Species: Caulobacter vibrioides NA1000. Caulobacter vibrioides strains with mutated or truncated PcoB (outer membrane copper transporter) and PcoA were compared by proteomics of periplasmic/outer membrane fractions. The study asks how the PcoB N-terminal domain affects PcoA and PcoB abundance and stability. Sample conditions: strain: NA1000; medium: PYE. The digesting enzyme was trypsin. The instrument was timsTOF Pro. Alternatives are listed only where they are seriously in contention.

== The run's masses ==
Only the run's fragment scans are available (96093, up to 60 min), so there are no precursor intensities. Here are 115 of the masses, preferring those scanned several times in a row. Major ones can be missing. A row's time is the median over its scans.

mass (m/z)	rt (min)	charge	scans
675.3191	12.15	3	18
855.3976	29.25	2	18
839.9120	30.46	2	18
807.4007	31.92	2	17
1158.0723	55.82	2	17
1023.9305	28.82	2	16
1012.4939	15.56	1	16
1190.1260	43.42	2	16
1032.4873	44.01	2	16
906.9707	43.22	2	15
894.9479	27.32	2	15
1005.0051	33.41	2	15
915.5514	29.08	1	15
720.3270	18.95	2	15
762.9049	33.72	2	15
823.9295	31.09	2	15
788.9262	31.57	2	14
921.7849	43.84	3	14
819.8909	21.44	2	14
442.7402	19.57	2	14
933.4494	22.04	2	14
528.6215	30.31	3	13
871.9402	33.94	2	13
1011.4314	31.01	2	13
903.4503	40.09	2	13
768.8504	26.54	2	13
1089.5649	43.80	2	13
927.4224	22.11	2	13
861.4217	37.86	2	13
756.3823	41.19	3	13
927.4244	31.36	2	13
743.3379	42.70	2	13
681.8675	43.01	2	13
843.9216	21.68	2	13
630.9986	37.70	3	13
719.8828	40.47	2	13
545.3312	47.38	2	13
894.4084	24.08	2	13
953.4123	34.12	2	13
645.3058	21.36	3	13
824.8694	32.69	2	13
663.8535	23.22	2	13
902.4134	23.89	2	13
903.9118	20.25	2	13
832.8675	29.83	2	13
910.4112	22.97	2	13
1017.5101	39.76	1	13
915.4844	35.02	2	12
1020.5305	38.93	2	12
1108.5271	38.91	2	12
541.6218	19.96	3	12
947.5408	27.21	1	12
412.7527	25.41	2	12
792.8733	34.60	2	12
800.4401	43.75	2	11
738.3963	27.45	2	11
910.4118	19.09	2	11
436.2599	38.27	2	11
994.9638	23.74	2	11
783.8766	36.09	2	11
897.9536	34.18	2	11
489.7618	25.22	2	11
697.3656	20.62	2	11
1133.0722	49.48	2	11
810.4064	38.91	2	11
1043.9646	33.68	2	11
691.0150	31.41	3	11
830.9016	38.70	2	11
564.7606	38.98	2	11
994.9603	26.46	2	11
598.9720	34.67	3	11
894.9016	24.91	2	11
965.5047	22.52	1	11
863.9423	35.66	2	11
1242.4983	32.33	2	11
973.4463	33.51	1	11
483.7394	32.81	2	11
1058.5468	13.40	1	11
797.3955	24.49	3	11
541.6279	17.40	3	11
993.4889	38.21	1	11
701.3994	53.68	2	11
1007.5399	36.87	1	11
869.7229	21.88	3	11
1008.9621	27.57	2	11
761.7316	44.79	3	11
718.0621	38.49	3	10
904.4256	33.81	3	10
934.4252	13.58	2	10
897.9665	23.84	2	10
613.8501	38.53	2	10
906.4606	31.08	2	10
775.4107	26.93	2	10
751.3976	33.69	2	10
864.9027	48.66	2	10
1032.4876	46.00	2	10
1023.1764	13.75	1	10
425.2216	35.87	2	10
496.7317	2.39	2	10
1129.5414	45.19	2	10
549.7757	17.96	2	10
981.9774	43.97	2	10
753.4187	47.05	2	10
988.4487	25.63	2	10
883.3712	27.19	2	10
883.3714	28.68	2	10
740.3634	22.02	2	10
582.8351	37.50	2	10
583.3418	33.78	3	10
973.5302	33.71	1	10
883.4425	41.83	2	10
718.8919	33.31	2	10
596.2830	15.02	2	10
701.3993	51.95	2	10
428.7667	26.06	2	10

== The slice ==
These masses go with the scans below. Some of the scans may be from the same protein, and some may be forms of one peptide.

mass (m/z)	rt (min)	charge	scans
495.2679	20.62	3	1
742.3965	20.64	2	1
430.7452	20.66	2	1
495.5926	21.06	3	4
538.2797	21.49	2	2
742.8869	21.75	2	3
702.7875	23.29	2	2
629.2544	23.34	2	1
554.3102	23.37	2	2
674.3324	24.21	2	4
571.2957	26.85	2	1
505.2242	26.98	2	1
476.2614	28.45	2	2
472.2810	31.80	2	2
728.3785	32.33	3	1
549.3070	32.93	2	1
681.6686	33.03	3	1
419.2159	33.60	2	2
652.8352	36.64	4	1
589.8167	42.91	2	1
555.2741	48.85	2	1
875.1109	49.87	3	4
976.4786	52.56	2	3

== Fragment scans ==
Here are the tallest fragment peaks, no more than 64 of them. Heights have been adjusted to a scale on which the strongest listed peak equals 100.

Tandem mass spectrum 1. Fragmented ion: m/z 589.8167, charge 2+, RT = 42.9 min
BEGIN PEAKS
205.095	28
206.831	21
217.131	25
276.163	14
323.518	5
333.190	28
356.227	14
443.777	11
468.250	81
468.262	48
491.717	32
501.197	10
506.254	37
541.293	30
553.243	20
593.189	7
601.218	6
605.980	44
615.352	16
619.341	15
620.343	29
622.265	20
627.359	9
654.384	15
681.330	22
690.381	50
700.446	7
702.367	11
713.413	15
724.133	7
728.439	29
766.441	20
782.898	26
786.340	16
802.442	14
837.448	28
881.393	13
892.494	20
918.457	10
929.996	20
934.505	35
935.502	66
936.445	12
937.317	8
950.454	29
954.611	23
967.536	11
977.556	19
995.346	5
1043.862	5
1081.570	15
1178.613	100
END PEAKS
Assigned peaks: 276.163 y2 +TR, 506.254 y4 +ET, 619.341 y5 +I, 690.381 y6 +A, 837.448 y7 +F, 934.505 y8 +P, 1081.570 y9 +F, 541.293 y9^2+, 217.131 a2
Ranking:
* PFPFAIETTR, 99%
Source protein: Aminopeptidase N (pepN, P37893)

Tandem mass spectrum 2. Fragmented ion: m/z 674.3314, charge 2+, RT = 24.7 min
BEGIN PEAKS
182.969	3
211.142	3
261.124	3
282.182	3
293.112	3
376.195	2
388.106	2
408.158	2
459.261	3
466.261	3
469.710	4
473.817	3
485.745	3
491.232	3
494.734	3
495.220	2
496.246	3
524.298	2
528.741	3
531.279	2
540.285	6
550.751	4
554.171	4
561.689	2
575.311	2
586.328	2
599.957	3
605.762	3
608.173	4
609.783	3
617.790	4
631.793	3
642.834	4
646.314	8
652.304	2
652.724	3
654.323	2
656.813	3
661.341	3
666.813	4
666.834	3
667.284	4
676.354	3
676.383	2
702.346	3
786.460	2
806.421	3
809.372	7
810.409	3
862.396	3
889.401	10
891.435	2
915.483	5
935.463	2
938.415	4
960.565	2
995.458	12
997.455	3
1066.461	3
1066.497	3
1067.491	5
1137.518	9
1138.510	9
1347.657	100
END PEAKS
Assigned peaks: 646.314 y6, 809.372 y7 +Y, 938.415 y8 +E, 469.710 y8^2+, 995.458 y9 +G, 1066.497 y10 +A, 1137.518 y11 +A, 211.142 b2 +PL, 282.182 b3 +A, 702.346 b7, 1347.657 precursor
Ranking:
* PLAAGEYGVDAER, 99%
Source protein: Aminopeptidase N (pepN, P37893)

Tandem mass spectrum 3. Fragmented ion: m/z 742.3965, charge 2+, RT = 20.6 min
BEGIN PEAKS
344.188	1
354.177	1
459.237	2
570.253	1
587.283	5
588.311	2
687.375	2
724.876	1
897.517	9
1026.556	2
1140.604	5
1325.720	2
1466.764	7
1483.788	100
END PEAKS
Assigned peaks: 588.311 y5, 687.375 y6 +V, 897.517 y8 +PL, 1026.556 y9 +E, 1140.604 y10 +N, 1325.720 y12 +GK, 344.188 b4, 587.283 b6 +NE, 570.253 b6-NH3, 1483.788 precursor
Ranking:
* TGGKNEPLVLNGER, 90%
Source protein: Aminopeptidase N (pepN, P37893)

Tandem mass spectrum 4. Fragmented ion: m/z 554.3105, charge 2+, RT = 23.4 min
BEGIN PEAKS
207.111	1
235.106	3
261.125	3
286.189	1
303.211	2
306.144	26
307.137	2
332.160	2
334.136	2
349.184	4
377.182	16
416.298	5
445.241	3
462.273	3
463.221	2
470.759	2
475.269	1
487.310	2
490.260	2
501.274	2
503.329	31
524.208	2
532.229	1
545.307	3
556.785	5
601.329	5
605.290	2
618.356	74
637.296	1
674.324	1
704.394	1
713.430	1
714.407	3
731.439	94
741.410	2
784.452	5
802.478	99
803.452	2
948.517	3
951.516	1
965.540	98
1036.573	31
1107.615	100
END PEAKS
Assigned peaks: 303.211 y2 +KR, 416.298 y3 +L, 503.329 y4 +S, 618.356 y5 +D, 731.439 y6 +L, 802.478 y7 +A, 965.540 y8 +Y, 1036.573 y9 +A, 306.144 b3 +AAY, 377.182 b4 +A, 490.260 b5 +L, 605.290 b6 +D, 286.189 y2-NH3, 601.329 y5-NH3, 713.430 y6-H2O, 714.407 y6-NH3, 948.517 y8-NH3, 349.184 a4, 462.273 a5, 545.307 precursor-H2O^2+, 1107.615 precursor, 207.111 int. AY-CO, 235.106 int. AY, 463.221 int. YALD
Ranking:
* AAYALDSLKR, 99%
Source protein: Aminopeptidase N (pepN, P37893)

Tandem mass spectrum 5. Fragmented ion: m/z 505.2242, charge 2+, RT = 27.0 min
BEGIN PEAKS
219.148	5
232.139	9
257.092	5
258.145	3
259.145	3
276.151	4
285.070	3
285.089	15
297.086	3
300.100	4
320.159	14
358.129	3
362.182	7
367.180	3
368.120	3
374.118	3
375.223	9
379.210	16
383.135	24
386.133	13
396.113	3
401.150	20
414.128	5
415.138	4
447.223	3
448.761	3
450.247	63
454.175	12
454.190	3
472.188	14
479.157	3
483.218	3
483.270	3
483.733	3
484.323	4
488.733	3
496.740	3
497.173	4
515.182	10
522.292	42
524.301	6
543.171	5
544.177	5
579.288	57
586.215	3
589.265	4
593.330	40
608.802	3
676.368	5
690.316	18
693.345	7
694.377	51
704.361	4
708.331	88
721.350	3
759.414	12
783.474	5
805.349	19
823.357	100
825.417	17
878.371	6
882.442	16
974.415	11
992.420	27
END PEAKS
Assigned peaks: 232.139 y2 +GR, 379.210 y3 +F, 450.247 y4 +A, 579.288 y5 +E, 708.331 y6 +E, 823.357 y7 +D, 362.182 y3-NH3, 690.316 y6-H2O, 805.349 y7-H2O, 374.118 int. DEE
Ranking:
* WDEEAFGR, 99%
Source protein: Aminopeptidase N (pepN, P37893)

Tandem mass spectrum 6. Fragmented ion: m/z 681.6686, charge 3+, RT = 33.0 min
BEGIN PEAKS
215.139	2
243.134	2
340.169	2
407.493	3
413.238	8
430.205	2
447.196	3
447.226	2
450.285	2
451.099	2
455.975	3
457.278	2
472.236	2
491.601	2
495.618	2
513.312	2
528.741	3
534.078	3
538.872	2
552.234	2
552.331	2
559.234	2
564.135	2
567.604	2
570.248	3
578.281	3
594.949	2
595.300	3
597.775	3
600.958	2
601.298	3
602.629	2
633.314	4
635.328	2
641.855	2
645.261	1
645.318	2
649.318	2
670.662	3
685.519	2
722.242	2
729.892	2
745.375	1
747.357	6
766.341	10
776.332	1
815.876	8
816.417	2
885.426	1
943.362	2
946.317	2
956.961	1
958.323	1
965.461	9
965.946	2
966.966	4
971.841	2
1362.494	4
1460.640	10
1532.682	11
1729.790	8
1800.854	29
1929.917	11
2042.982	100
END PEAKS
Assigned peaks: 447.226 y4, 633.314 y5 +W, 747.357 y6 +N, 597.775 y9^2+ +YFH, 1460.640 y11 +HE, 766.341 y12^2+ +A, 815.876 y13^2+ +V, 1729.790 y14 +V, 1800.854 y15 +A, 600.958 y15^3+, 1929.917 y16 +E, 965.461 y16^2+, 243.134 b2 +IE, 413.238 b4 +AV, 430.205 y4-NH3, 215.139 a2, 2042.982 precursor, 601.298 y15^3+ isotope
Ranking:
* IEAVVAHEYFHNWTGNR, 99%
Source protein: Aminopeptidase N (pepN, P37893)

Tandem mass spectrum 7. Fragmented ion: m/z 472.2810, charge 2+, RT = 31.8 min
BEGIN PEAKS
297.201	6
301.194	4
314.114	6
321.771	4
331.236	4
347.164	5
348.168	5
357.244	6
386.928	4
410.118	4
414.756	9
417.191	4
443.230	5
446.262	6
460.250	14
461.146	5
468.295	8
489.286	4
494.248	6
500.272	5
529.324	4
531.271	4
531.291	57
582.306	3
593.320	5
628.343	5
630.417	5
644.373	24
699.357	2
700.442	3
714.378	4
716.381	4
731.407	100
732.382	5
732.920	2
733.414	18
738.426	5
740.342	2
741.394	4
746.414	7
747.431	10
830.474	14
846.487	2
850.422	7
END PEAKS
Assigned peaks: 347.164 y3 +DGR, 460.250 y4 +I, 531.291 y5 +A, 644.373 y6 +I, 731.407 y7 +S, 830.474 y8 +V, 443.230 y4-NH3, 714.378 y7-NH3
Ranking:
* LVSIAIDGR, 99%
Source protein: Aminopeptidase N (pepN, P37893)

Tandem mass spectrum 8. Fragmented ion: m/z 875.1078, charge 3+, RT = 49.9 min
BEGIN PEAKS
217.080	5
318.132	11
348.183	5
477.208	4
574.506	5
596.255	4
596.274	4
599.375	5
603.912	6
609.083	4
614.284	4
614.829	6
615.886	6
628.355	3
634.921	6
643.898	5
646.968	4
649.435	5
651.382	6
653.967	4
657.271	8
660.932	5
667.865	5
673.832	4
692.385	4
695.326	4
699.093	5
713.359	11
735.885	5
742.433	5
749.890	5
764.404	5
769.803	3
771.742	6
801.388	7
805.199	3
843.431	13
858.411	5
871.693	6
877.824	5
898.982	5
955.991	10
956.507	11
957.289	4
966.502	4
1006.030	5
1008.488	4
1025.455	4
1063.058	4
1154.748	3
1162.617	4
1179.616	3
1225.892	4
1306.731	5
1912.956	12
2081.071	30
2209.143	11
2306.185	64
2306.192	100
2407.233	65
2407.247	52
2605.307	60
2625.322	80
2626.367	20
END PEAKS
Assigned peaks: 667.865 y11^2+, 898.982 y15^2+, 955.991 y16^2+ +N, 2081.071 y18 +AV, 2209.143 y19 +Q, 2306.192 y20 +P, 2407.247 y21 +T, 217.080 b2 +TD, 318.132 b3 +T, 614.284 b6 +PQA, 713.359 b7 +V, 596.274 b6-H2O, 695.326 b7-H2O
Ranking:
* TDTPQAVNLADYRPFPFAIETTR, 90%
Source protein: Aminopeptidase N (pepN, P37893)

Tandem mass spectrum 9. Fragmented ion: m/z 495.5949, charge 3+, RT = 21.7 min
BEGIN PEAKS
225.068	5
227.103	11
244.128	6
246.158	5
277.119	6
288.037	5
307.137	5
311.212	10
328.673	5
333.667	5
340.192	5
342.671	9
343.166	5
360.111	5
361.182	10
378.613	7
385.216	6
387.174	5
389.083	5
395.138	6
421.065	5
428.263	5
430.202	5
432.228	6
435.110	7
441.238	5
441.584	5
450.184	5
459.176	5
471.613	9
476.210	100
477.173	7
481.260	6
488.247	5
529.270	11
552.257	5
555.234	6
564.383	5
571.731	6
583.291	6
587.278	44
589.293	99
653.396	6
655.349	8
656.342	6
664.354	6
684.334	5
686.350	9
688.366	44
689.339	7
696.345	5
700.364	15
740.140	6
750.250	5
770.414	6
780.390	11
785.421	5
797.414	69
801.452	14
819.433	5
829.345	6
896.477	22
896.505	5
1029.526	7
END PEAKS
Assigned peaks: 361.182 y3 +GER, 476.210 y4 +N[Deamidated], 589.293 y5 +L, 688.366 y6 +V, 801.452 y7 +L, 587.278 b6, 684.334 b7 +P, 342.671 b7^2+, 797.414 b8 +L, 896.477 b9 +V, 343.166 y3-H2O, 459.176 y4-NH3, 441.238 y8-NH3^2+, 655.349 y12-NH3^2+, 333.667 b7-H2O^2+, 780.390 b8-NH3, 227.103 int. EP
Ranking:
* TGGKNEPLVLN[Deamidated]GER, 40%
Source protein: Aminopeptidase N (pepN, P37893), if the peptide is right

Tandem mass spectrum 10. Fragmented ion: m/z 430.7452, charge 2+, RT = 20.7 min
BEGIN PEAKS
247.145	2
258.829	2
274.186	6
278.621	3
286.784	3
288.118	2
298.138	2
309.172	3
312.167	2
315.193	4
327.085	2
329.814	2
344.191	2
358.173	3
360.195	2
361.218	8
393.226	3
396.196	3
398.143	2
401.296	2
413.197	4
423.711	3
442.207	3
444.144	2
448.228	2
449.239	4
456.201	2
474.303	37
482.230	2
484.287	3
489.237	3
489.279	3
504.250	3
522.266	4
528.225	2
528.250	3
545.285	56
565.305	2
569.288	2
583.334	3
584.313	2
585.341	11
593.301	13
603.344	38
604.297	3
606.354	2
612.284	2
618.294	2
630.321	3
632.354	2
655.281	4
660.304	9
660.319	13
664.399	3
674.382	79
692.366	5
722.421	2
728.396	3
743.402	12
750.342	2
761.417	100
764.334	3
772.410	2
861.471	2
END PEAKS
Assigned peaks: 274.186 y2 +VR, 361.218 y3 +S, 474.303 y4 +L, 603.344 y5 +E, 674.382 y6 +A, 761.417 y7 +S, 344.191 y3-NH3, 743.402 y7-H2O, 569.288 b6-H2O, 288.118 int. SAE
Ranking:
* VSAELSVR, 99%
Source protein: Aminopeptidase N (pepN, P37893)

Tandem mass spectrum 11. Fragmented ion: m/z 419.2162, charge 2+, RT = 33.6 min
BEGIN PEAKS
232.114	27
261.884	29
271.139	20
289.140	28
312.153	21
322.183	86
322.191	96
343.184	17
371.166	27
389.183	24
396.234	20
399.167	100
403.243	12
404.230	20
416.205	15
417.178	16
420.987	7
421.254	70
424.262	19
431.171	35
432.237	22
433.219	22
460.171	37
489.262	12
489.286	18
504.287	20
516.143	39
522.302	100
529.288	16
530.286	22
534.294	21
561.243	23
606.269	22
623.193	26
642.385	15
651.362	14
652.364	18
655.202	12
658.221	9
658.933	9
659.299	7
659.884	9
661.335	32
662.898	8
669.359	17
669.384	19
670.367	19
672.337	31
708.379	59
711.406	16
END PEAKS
Assigned peaks: nothing assigned
Ranking: no confident match

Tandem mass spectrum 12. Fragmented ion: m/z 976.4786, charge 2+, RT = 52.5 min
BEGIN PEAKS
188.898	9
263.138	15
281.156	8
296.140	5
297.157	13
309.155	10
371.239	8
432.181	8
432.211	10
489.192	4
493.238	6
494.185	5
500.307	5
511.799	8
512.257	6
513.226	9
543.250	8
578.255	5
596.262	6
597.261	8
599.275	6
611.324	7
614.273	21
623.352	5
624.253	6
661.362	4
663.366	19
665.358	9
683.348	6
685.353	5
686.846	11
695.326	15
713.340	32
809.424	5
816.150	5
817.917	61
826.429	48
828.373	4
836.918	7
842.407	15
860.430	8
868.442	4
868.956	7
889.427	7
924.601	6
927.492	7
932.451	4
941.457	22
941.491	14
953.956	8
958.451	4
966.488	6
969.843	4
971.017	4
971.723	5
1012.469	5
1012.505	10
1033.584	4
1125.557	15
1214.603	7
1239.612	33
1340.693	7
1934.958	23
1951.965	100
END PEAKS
Assigned peaks: 263.138 y2 +PF, 663.366 y5 +RPF, 826.429 y6 +Y, 941.457 y7 +D, 1012.505 y8 +A, 1125.557 y9 +L, 1239.612 y10 +N, 817.917 y14^2+, 868.442 y15^2+ +T, 543.250 b5, 614.273 b6 +A, 713.340 b7 +V, 596.262 b6-H2O, 597.261 b6-NH3, 695.326 b7-H2O, 836.918 b15-NH3^2+, 685.353 a7, 297.157 int. PQA, 623.352 int. PQAVNL
Ranking:
* TDTPQAVNLADYRPFPF, 99%
Source protein: Aminopeptidase N (pepN, P37893)

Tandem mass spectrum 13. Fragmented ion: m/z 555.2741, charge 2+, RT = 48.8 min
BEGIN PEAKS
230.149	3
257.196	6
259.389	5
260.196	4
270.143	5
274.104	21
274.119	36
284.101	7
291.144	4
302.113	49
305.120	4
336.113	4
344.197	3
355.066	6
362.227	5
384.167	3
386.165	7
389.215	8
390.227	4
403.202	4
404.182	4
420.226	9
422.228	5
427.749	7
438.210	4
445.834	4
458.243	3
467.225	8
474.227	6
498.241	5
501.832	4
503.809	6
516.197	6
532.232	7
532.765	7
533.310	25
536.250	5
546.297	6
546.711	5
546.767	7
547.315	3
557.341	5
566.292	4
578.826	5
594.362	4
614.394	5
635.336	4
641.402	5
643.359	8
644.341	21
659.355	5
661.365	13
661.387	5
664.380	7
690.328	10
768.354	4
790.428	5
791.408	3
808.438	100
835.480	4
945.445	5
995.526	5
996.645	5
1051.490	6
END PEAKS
Assigned peaks: 260.196 y2 +LK, 420.226 y3 +C[Carbamidomethyl], 533.310 y4 +L, 661.365 y5 +Q, 808.438 y6 +F, 302.113 b2 +DW, 690.328 b5 +FQL, 403.202 y3-NH3, 644.341 y5-NH3, 791.408 y6-NH3, 284.101 b2-H2O, 274.119 a2, 389.215 int. FQL
Ranking:
* DWFQLC[Carbamidomethyl]LK, 99%
Source protein: Aminopeptidase N (pepN, P37893)

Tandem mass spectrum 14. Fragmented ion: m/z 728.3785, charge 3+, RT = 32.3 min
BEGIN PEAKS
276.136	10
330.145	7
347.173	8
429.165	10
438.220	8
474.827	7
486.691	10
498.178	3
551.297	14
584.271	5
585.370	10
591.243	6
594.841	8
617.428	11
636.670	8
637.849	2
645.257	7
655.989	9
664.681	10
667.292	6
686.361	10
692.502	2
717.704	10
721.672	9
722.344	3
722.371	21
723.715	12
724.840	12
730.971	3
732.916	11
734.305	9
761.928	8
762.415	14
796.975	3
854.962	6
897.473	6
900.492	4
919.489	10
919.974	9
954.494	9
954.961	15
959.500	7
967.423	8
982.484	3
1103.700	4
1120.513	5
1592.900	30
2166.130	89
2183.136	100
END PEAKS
Assigned peaks: 732.916 y13^2+, 1592.900 y15 +AG, 954.494 y18^2+ +AED, 636.670 y18^3+, 276.136 b2 +QF, 347.173 b3 +A, 591.243 b5 +ED, 330.145 b3-NH3, 645.257 b6-NH3, 1120.513 b11-NH3, 722.371 precursor-H2O^3+, 2183.136 precursor
Ranking:
* QFAEDAGPLAHPVRPSSYLK, 60%
Source protein: Aminopeptidase N (pepN, P37893), if the peptide is right

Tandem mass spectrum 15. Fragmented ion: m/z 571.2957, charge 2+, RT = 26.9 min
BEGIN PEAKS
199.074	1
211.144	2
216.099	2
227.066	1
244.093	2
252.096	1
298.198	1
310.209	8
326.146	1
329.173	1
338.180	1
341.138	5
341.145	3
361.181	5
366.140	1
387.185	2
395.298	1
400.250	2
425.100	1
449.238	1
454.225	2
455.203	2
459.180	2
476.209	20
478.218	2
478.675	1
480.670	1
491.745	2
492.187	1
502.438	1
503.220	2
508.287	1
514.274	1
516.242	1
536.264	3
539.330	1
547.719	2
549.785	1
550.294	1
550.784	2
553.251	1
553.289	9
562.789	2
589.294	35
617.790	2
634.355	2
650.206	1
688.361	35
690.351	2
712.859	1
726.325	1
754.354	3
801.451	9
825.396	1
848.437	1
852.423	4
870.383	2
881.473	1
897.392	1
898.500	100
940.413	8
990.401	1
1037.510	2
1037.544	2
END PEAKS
Assigned peaks: 361.181 y3 +GER, 476.209 y4 +N[Deamidated], 589.294 y5 +L, 688.361 y6 +V, 801.451 y7 +L, 898.500 y8 +P, 514.274 y9^2+ +E, 244.093 b2 +NE, 341.145 b3 +P, 454.225 b4 +L, 553.289 b5 +V, 459.180 y4-NH3, 881.473 y8-NH3, 227.066 b2-NH3, 536.264 b5-NH3, 216.099 a2, 562.789 precursor-NH3^2+, 211.144 int. PL
Ranking:
* NEPLVLN[Deamidated]GER, 99%
Source protein: Aminopeptidase N (pepN, P37893)

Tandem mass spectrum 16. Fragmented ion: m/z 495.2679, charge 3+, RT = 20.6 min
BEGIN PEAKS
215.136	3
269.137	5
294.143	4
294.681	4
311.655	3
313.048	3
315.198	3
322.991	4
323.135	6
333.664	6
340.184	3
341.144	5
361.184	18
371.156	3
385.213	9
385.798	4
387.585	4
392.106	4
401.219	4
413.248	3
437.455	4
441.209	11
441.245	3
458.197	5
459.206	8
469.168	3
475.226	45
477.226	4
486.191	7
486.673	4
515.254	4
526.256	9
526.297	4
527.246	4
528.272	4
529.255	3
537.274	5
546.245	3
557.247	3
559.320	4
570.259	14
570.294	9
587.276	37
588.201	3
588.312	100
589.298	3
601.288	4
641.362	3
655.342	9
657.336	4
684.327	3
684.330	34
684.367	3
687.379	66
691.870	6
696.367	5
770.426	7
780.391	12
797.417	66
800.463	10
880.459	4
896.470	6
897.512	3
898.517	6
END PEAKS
Same neutral mass as scan 3, in a different charge state and at about the same time. The peaks in common include scan 3's b6, y5, y6 and y8.
Assigned peaks: 361.184 y3 +GER, 475.226 y4 +N, 588.312 y5 +L, 687.379 y6 +V, 800.463 y7 +L, 897.512 y8 +P, 691.870 y13^2+, 587.276 b6, 294.143 b6^2+, 684.330 b7 +P, 797.417 b8 +L, 655.342 b13^2+, 458.197 y4-NH3, 570.294 y5-H2O, 441.209 b5-NH3, 333.664 b7-H2O^2+, 780.391 b8-NH3, 323.135 int. NEP-H2O, 341.144 int. NEP
Ranking:
* TGGKNEPLVLNGER, 99%
Source protein: Aminopeptidase N (pepN, P37893)

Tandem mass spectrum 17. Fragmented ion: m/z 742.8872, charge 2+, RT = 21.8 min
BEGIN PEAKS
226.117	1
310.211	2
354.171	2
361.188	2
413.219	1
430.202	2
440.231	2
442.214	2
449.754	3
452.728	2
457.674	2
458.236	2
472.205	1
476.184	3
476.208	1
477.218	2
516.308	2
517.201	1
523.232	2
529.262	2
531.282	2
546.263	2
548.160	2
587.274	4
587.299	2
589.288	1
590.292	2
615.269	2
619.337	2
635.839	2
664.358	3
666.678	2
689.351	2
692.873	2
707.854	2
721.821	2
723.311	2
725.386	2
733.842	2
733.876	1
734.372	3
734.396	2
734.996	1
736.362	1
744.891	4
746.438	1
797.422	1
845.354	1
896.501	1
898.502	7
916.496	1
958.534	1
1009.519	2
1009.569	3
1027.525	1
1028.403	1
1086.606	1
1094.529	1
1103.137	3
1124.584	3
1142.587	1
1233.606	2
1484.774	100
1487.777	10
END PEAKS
Compared with scan 16, this peptide measures about 0.98 Da heavier. Recurring here: that scan's b6, b8 and y3. Moved by the same mass: that scan's y4 to 476.208, y5 to 589.288, y8 to 898.502.
Assigned peaks: 361.188 y3 +GER, 476.208 y4 +N[Deamidated], 589.288 y5 +L, 898.502 y8 +PLV, 449.754 y8^2+, 1027.525 y9 +E, 458.236 b5, 587.274 b6 +E, 797.422 b8 +PL, 896.501 b9 +V, 1009.569 b10 +L, 1124.584 b11 +N[Deamidated], 1009.519 y9-H2O, 440.231 b5-H2O, 733.876 precursor-H2O^2+, 734.372 precursor-NH3^2+, 1484.774 precursor
Ranking:
* TGGKNEPLVLN[Deamidated]GER, 55%
Source protein: Aminopeptidase N (pepN, P37893), if the peptide is right

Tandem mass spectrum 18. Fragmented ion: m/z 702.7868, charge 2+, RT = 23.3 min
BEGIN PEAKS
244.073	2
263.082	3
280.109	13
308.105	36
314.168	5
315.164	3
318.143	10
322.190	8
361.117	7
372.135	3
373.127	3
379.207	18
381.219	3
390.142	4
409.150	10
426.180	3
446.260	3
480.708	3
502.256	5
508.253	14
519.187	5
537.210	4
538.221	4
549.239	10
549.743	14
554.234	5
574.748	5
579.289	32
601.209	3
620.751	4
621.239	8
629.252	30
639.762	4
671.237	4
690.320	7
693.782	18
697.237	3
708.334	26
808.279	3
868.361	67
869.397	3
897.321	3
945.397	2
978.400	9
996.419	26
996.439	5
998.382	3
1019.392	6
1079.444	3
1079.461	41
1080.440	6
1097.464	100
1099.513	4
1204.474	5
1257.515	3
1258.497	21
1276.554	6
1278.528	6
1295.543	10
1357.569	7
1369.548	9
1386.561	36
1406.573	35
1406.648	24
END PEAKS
Assigned peaks: 322.190 y2 +FR, 379.207 y3 +G, 508.253 y4 +E, 579.289 y5 +A, 708.334 y6 +E, 868.361 y7 +C[Carbamidomethyl], 996.419 y8 +Q, 1097.464 y9 +T, 549.239 y9^2+, 1257.515 y10 +C[Carbamidomethyl], 629.252 y10^2+, 308.105 b2 +FC[Carbamidomethyl], 409.150 b3 +T, 537.210 b4 +Q, 697.237 b5 +C[Carbamidomethyl], 897.321 b7 +EA, 690.320 y6-H2O, 978.400 y8-H2O, 1079.461 y9-H2O, 1080.440 y9-NH3, 620.751 y10-NH3^2+, 808.279 b6-H2O, 280.109 a2, 693.782 precursor-H2O^2+, 361.117 int. C[Carbamidomethyl]EA, 372.135 int. C[Carbamidomethyl]TQ-H2O, 390.142 int. C[Carbamidomethyl]TQ, 519.187 int. TQC[Carbamidomethyl]E
Ranking:
* FC[Carbamidomethyl]TQC[Carbamidomethyl]EAEGFR, 99%
Source protein: Aminopeptidase N (pepN, P37893)

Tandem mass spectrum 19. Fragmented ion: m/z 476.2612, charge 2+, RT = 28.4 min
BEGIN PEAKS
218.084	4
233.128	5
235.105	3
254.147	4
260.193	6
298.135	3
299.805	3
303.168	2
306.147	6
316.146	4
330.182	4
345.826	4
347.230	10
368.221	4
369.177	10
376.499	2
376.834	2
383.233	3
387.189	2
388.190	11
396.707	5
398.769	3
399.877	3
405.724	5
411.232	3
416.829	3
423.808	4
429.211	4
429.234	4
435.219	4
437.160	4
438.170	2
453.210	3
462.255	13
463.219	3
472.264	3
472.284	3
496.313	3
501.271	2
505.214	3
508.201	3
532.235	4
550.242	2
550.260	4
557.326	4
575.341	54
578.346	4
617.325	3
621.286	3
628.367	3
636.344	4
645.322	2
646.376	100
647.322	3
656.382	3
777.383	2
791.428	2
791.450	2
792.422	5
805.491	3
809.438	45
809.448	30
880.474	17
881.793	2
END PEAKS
Against scan 4, this peptide measures about 156.10 Da lighter. Shared peaks include that scan's b3. Moved by the same mass: scan 4's y3 to 260.193 (y2 here), y4 to 347.230 (y3 here), y5 to 462.255 (y4 here), y6 to 575.341 (y5 here), y7 to 646.376 (y6 here).
Assigned peaks: 260.193 y2 +LK, 347.230 y3 +S, 462.255 y4 +D, 575.341 y5 +L, 646.376 y6 +A, 809.438 y7 +Y, 880.474 y8 +A, 306.147 b3 +AAY, 557.326 y5-H2O, 628.367 y6-H2O, 791.428 y7-H2O, 792.422 y7-NH3, 396.707 y7-NH3^2+, 472.264 b5-H2O, 235.105 int. AY, 387.189 int. ALDS, 429.234 int. LDSL, 463.219 int. YALD
Ranking:
* AAYALDSLK, 99%
Source protein: Aminopeptidase N (pepN, P37893)

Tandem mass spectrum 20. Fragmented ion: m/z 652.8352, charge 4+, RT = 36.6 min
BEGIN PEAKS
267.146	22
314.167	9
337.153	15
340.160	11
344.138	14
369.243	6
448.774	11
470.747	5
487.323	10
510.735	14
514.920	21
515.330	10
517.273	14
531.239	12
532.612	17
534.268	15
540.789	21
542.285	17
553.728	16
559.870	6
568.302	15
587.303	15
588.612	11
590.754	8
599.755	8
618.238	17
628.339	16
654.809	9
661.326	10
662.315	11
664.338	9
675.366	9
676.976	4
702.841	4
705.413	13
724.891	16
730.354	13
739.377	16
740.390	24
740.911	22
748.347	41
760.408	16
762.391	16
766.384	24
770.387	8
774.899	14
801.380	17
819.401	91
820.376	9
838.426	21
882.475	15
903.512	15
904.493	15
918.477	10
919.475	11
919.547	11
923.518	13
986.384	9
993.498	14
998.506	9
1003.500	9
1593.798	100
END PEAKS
Assigned peaks: 517.273 y5, 661.326 y7 +GS, 748.347 y8 +S, 819.401 y9 +A, 918.477 y10 +V, 314.167 b3 +IEA, 740.390 b14^2+, 1593.798 b15 +N, 730.354 y8-H2O, 801.380 y9-H2O, 998.506 y11-NH3, 919.475 y10 isotope
Ranking:
* IEADGKFPHLLSNGNPVASGSLDGGR, 90%
Source protein: Aminopeptidase N (pepN, P37893)

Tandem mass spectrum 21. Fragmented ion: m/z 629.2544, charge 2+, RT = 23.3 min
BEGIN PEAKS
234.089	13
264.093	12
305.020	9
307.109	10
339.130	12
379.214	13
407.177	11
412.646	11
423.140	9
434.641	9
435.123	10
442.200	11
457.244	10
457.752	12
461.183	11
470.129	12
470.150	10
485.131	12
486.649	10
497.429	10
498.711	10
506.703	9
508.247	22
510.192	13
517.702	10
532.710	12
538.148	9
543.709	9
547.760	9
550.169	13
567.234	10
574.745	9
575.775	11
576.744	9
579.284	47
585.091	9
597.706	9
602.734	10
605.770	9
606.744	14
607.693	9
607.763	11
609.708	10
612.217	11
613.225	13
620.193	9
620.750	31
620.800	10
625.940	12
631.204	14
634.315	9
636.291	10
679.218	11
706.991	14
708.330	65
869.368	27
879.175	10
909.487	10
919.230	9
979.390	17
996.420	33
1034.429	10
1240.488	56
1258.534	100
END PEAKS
Against scan 18, the neutral mass is about 147.06 Da lighter. The peaks in common include scan 18's y3, y4, y5, y6 and y8. Shifted by that mass: that scan's b5 to 550.169 (b4 here).
Assigned peaks: 379.214 y3 +GFR, 508.247 y4 +E, 579.284 y5 +A, 708.330 y6 +E, 996.420 y8 +QC[Carbamidomethyl], 498.711 y8^2+, 550.169 b4, 679.218 b5 +E, 979.390 y8-NH3, 234.089 a2, 620.750 precursor-NH3^2+
Ranking:
* C[Carbamidomethyl]TQC[Carbamidomethyl]EAEGFR, 99%
Source protein: Aminopeptidase N (pepN, P37893)

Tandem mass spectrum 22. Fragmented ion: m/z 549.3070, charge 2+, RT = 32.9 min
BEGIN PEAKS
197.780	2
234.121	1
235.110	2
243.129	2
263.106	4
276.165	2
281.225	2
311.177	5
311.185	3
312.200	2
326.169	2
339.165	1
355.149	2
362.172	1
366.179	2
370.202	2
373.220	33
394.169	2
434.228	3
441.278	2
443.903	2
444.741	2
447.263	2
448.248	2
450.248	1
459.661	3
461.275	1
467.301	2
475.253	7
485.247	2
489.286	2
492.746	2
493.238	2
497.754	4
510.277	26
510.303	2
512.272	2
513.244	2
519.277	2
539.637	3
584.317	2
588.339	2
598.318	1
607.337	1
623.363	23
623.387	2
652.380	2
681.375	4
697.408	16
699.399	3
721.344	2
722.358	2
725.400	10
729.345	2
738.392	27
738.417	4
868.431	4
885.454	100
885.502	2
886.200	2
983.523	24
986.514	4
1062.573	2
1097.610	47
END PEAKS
Assigned peaks: 276.165 y2 +TR, 373.220 y3 +P, 510.277 y4 +H, 623.363 y5 +L, 738.392 y6 +D, 885.454 y7 +F, 475.253 b4, 588.339 b5 +L, 725.400 b6 +H, 868.431 y7-NH3, 434.228 y7-H2O^2+, 447.263 a4, 697.408 a6, 1097.610 precursor, 362.172 int. VFD, 366.179 int. DLH, 513.244 int. FDLH
Ranking:
* LVFDLHPTR, 99%
Source protein: Aminopeptidase N (pepN, P37893)

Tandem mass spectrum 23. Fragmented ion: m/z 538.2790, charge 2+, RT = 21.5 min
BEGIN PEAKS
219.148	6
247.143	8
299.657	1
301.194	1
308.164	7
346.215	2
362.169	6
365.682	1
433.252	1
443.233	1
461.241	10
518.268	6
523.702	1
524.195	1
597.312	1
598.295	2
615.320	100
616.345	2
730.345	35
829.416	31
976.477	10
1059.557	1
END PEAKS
Assigned peaks: 518.268 y5, 308.164 y6^2+ +P, 730.345 y7 +D, 365.682 y7^2+, 829.416 y8 +V, 976.477 y9 +F, 247.143 b2 +VF, 346.215 b3 +V, 461.241 b4 +D, 615.320 b6 +PG, 598.295 y6-NH3, 443.233 b4-H2O, 597.312 b6-H2O, 219.148 a2, 362.169 int. FVD
Ranking:
* VFVDPGQASR, 99%
Source protein: Aminopeptidase N (pepN, P37893)

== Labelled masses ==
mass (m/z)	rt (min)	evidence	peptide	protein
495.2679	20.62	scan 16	TGGKNEPLVLNGER	pepN
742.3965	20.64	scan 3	TGGKNEPLVLNGER	pepN
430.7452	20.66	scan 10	VSAELSVR	pepN
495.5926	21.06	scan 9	TGGKNEPLVLN[Deamidated]GER (only a guess)	pepN, if the peptide is right
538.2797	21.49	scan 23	VFVDPGQASR	pepN
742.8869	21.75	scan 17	TGGKNEPLVLN[Deamidated]GER (uncertain)	pepN, if the peptide is right
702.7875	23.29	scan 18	FC[Carbamidomethyl]TQC[Carbamidomethyl]EAEGFR	pepN
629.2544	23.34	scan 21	C[Carbamidomethyl]TQC[Carbamidomethyl]EAEGFR	pepN
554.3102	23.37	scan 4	AAYALDSLKR	pepN
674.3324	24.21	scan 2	PLAAGEYGVDAER	pepN
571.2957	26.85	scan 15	NEPLVLN[Deamidated]GER	pepN
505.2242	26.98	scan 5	WDEEAFGR	pepN
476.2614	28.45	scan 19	AAYALDSLK	pepN
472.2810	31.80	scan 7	LVSIAIDGR	pepN
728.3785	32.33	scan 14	QFAEDAGPLAHPVRPSSYLK (uncertain)	pepN, if the peptide is right
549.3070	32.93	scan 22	LVFDLHPTR	pepN
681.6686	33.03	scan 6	IEAVVAHEYFHNWTGNR	pepN
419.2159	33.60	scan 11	no label	-
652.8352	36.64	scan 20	IEADGKFPHLLSNGNPVASGSLDGGR	pepN
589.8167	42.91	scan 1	PFPFAIETTR	pepN
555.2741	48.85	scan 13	DWFQLC[Carbamidomethyl]LK	pepN
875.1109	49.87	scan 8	TDTPQAVNLADYRPFPFAIETTR	pepN
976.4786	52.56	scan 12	TDTPQAVNLADYRPFPF	pepN

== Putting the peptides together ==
- Scans 1, 2, 3, 4, 5, 6, 7, 8, 10, 12, 13, 15, 16, 18, 19, 20, 21, 22 and 23: 18 peptides of Aminopeptidase N (pepN, P37893). These scans cover residues 3-34, 37-44, 46-59, 62-83, 119-129, 148-173, 215-234, 238-245, 293-309 and 314-321 of its 863 residues. Scans 9, 14 and 17 may belong here too.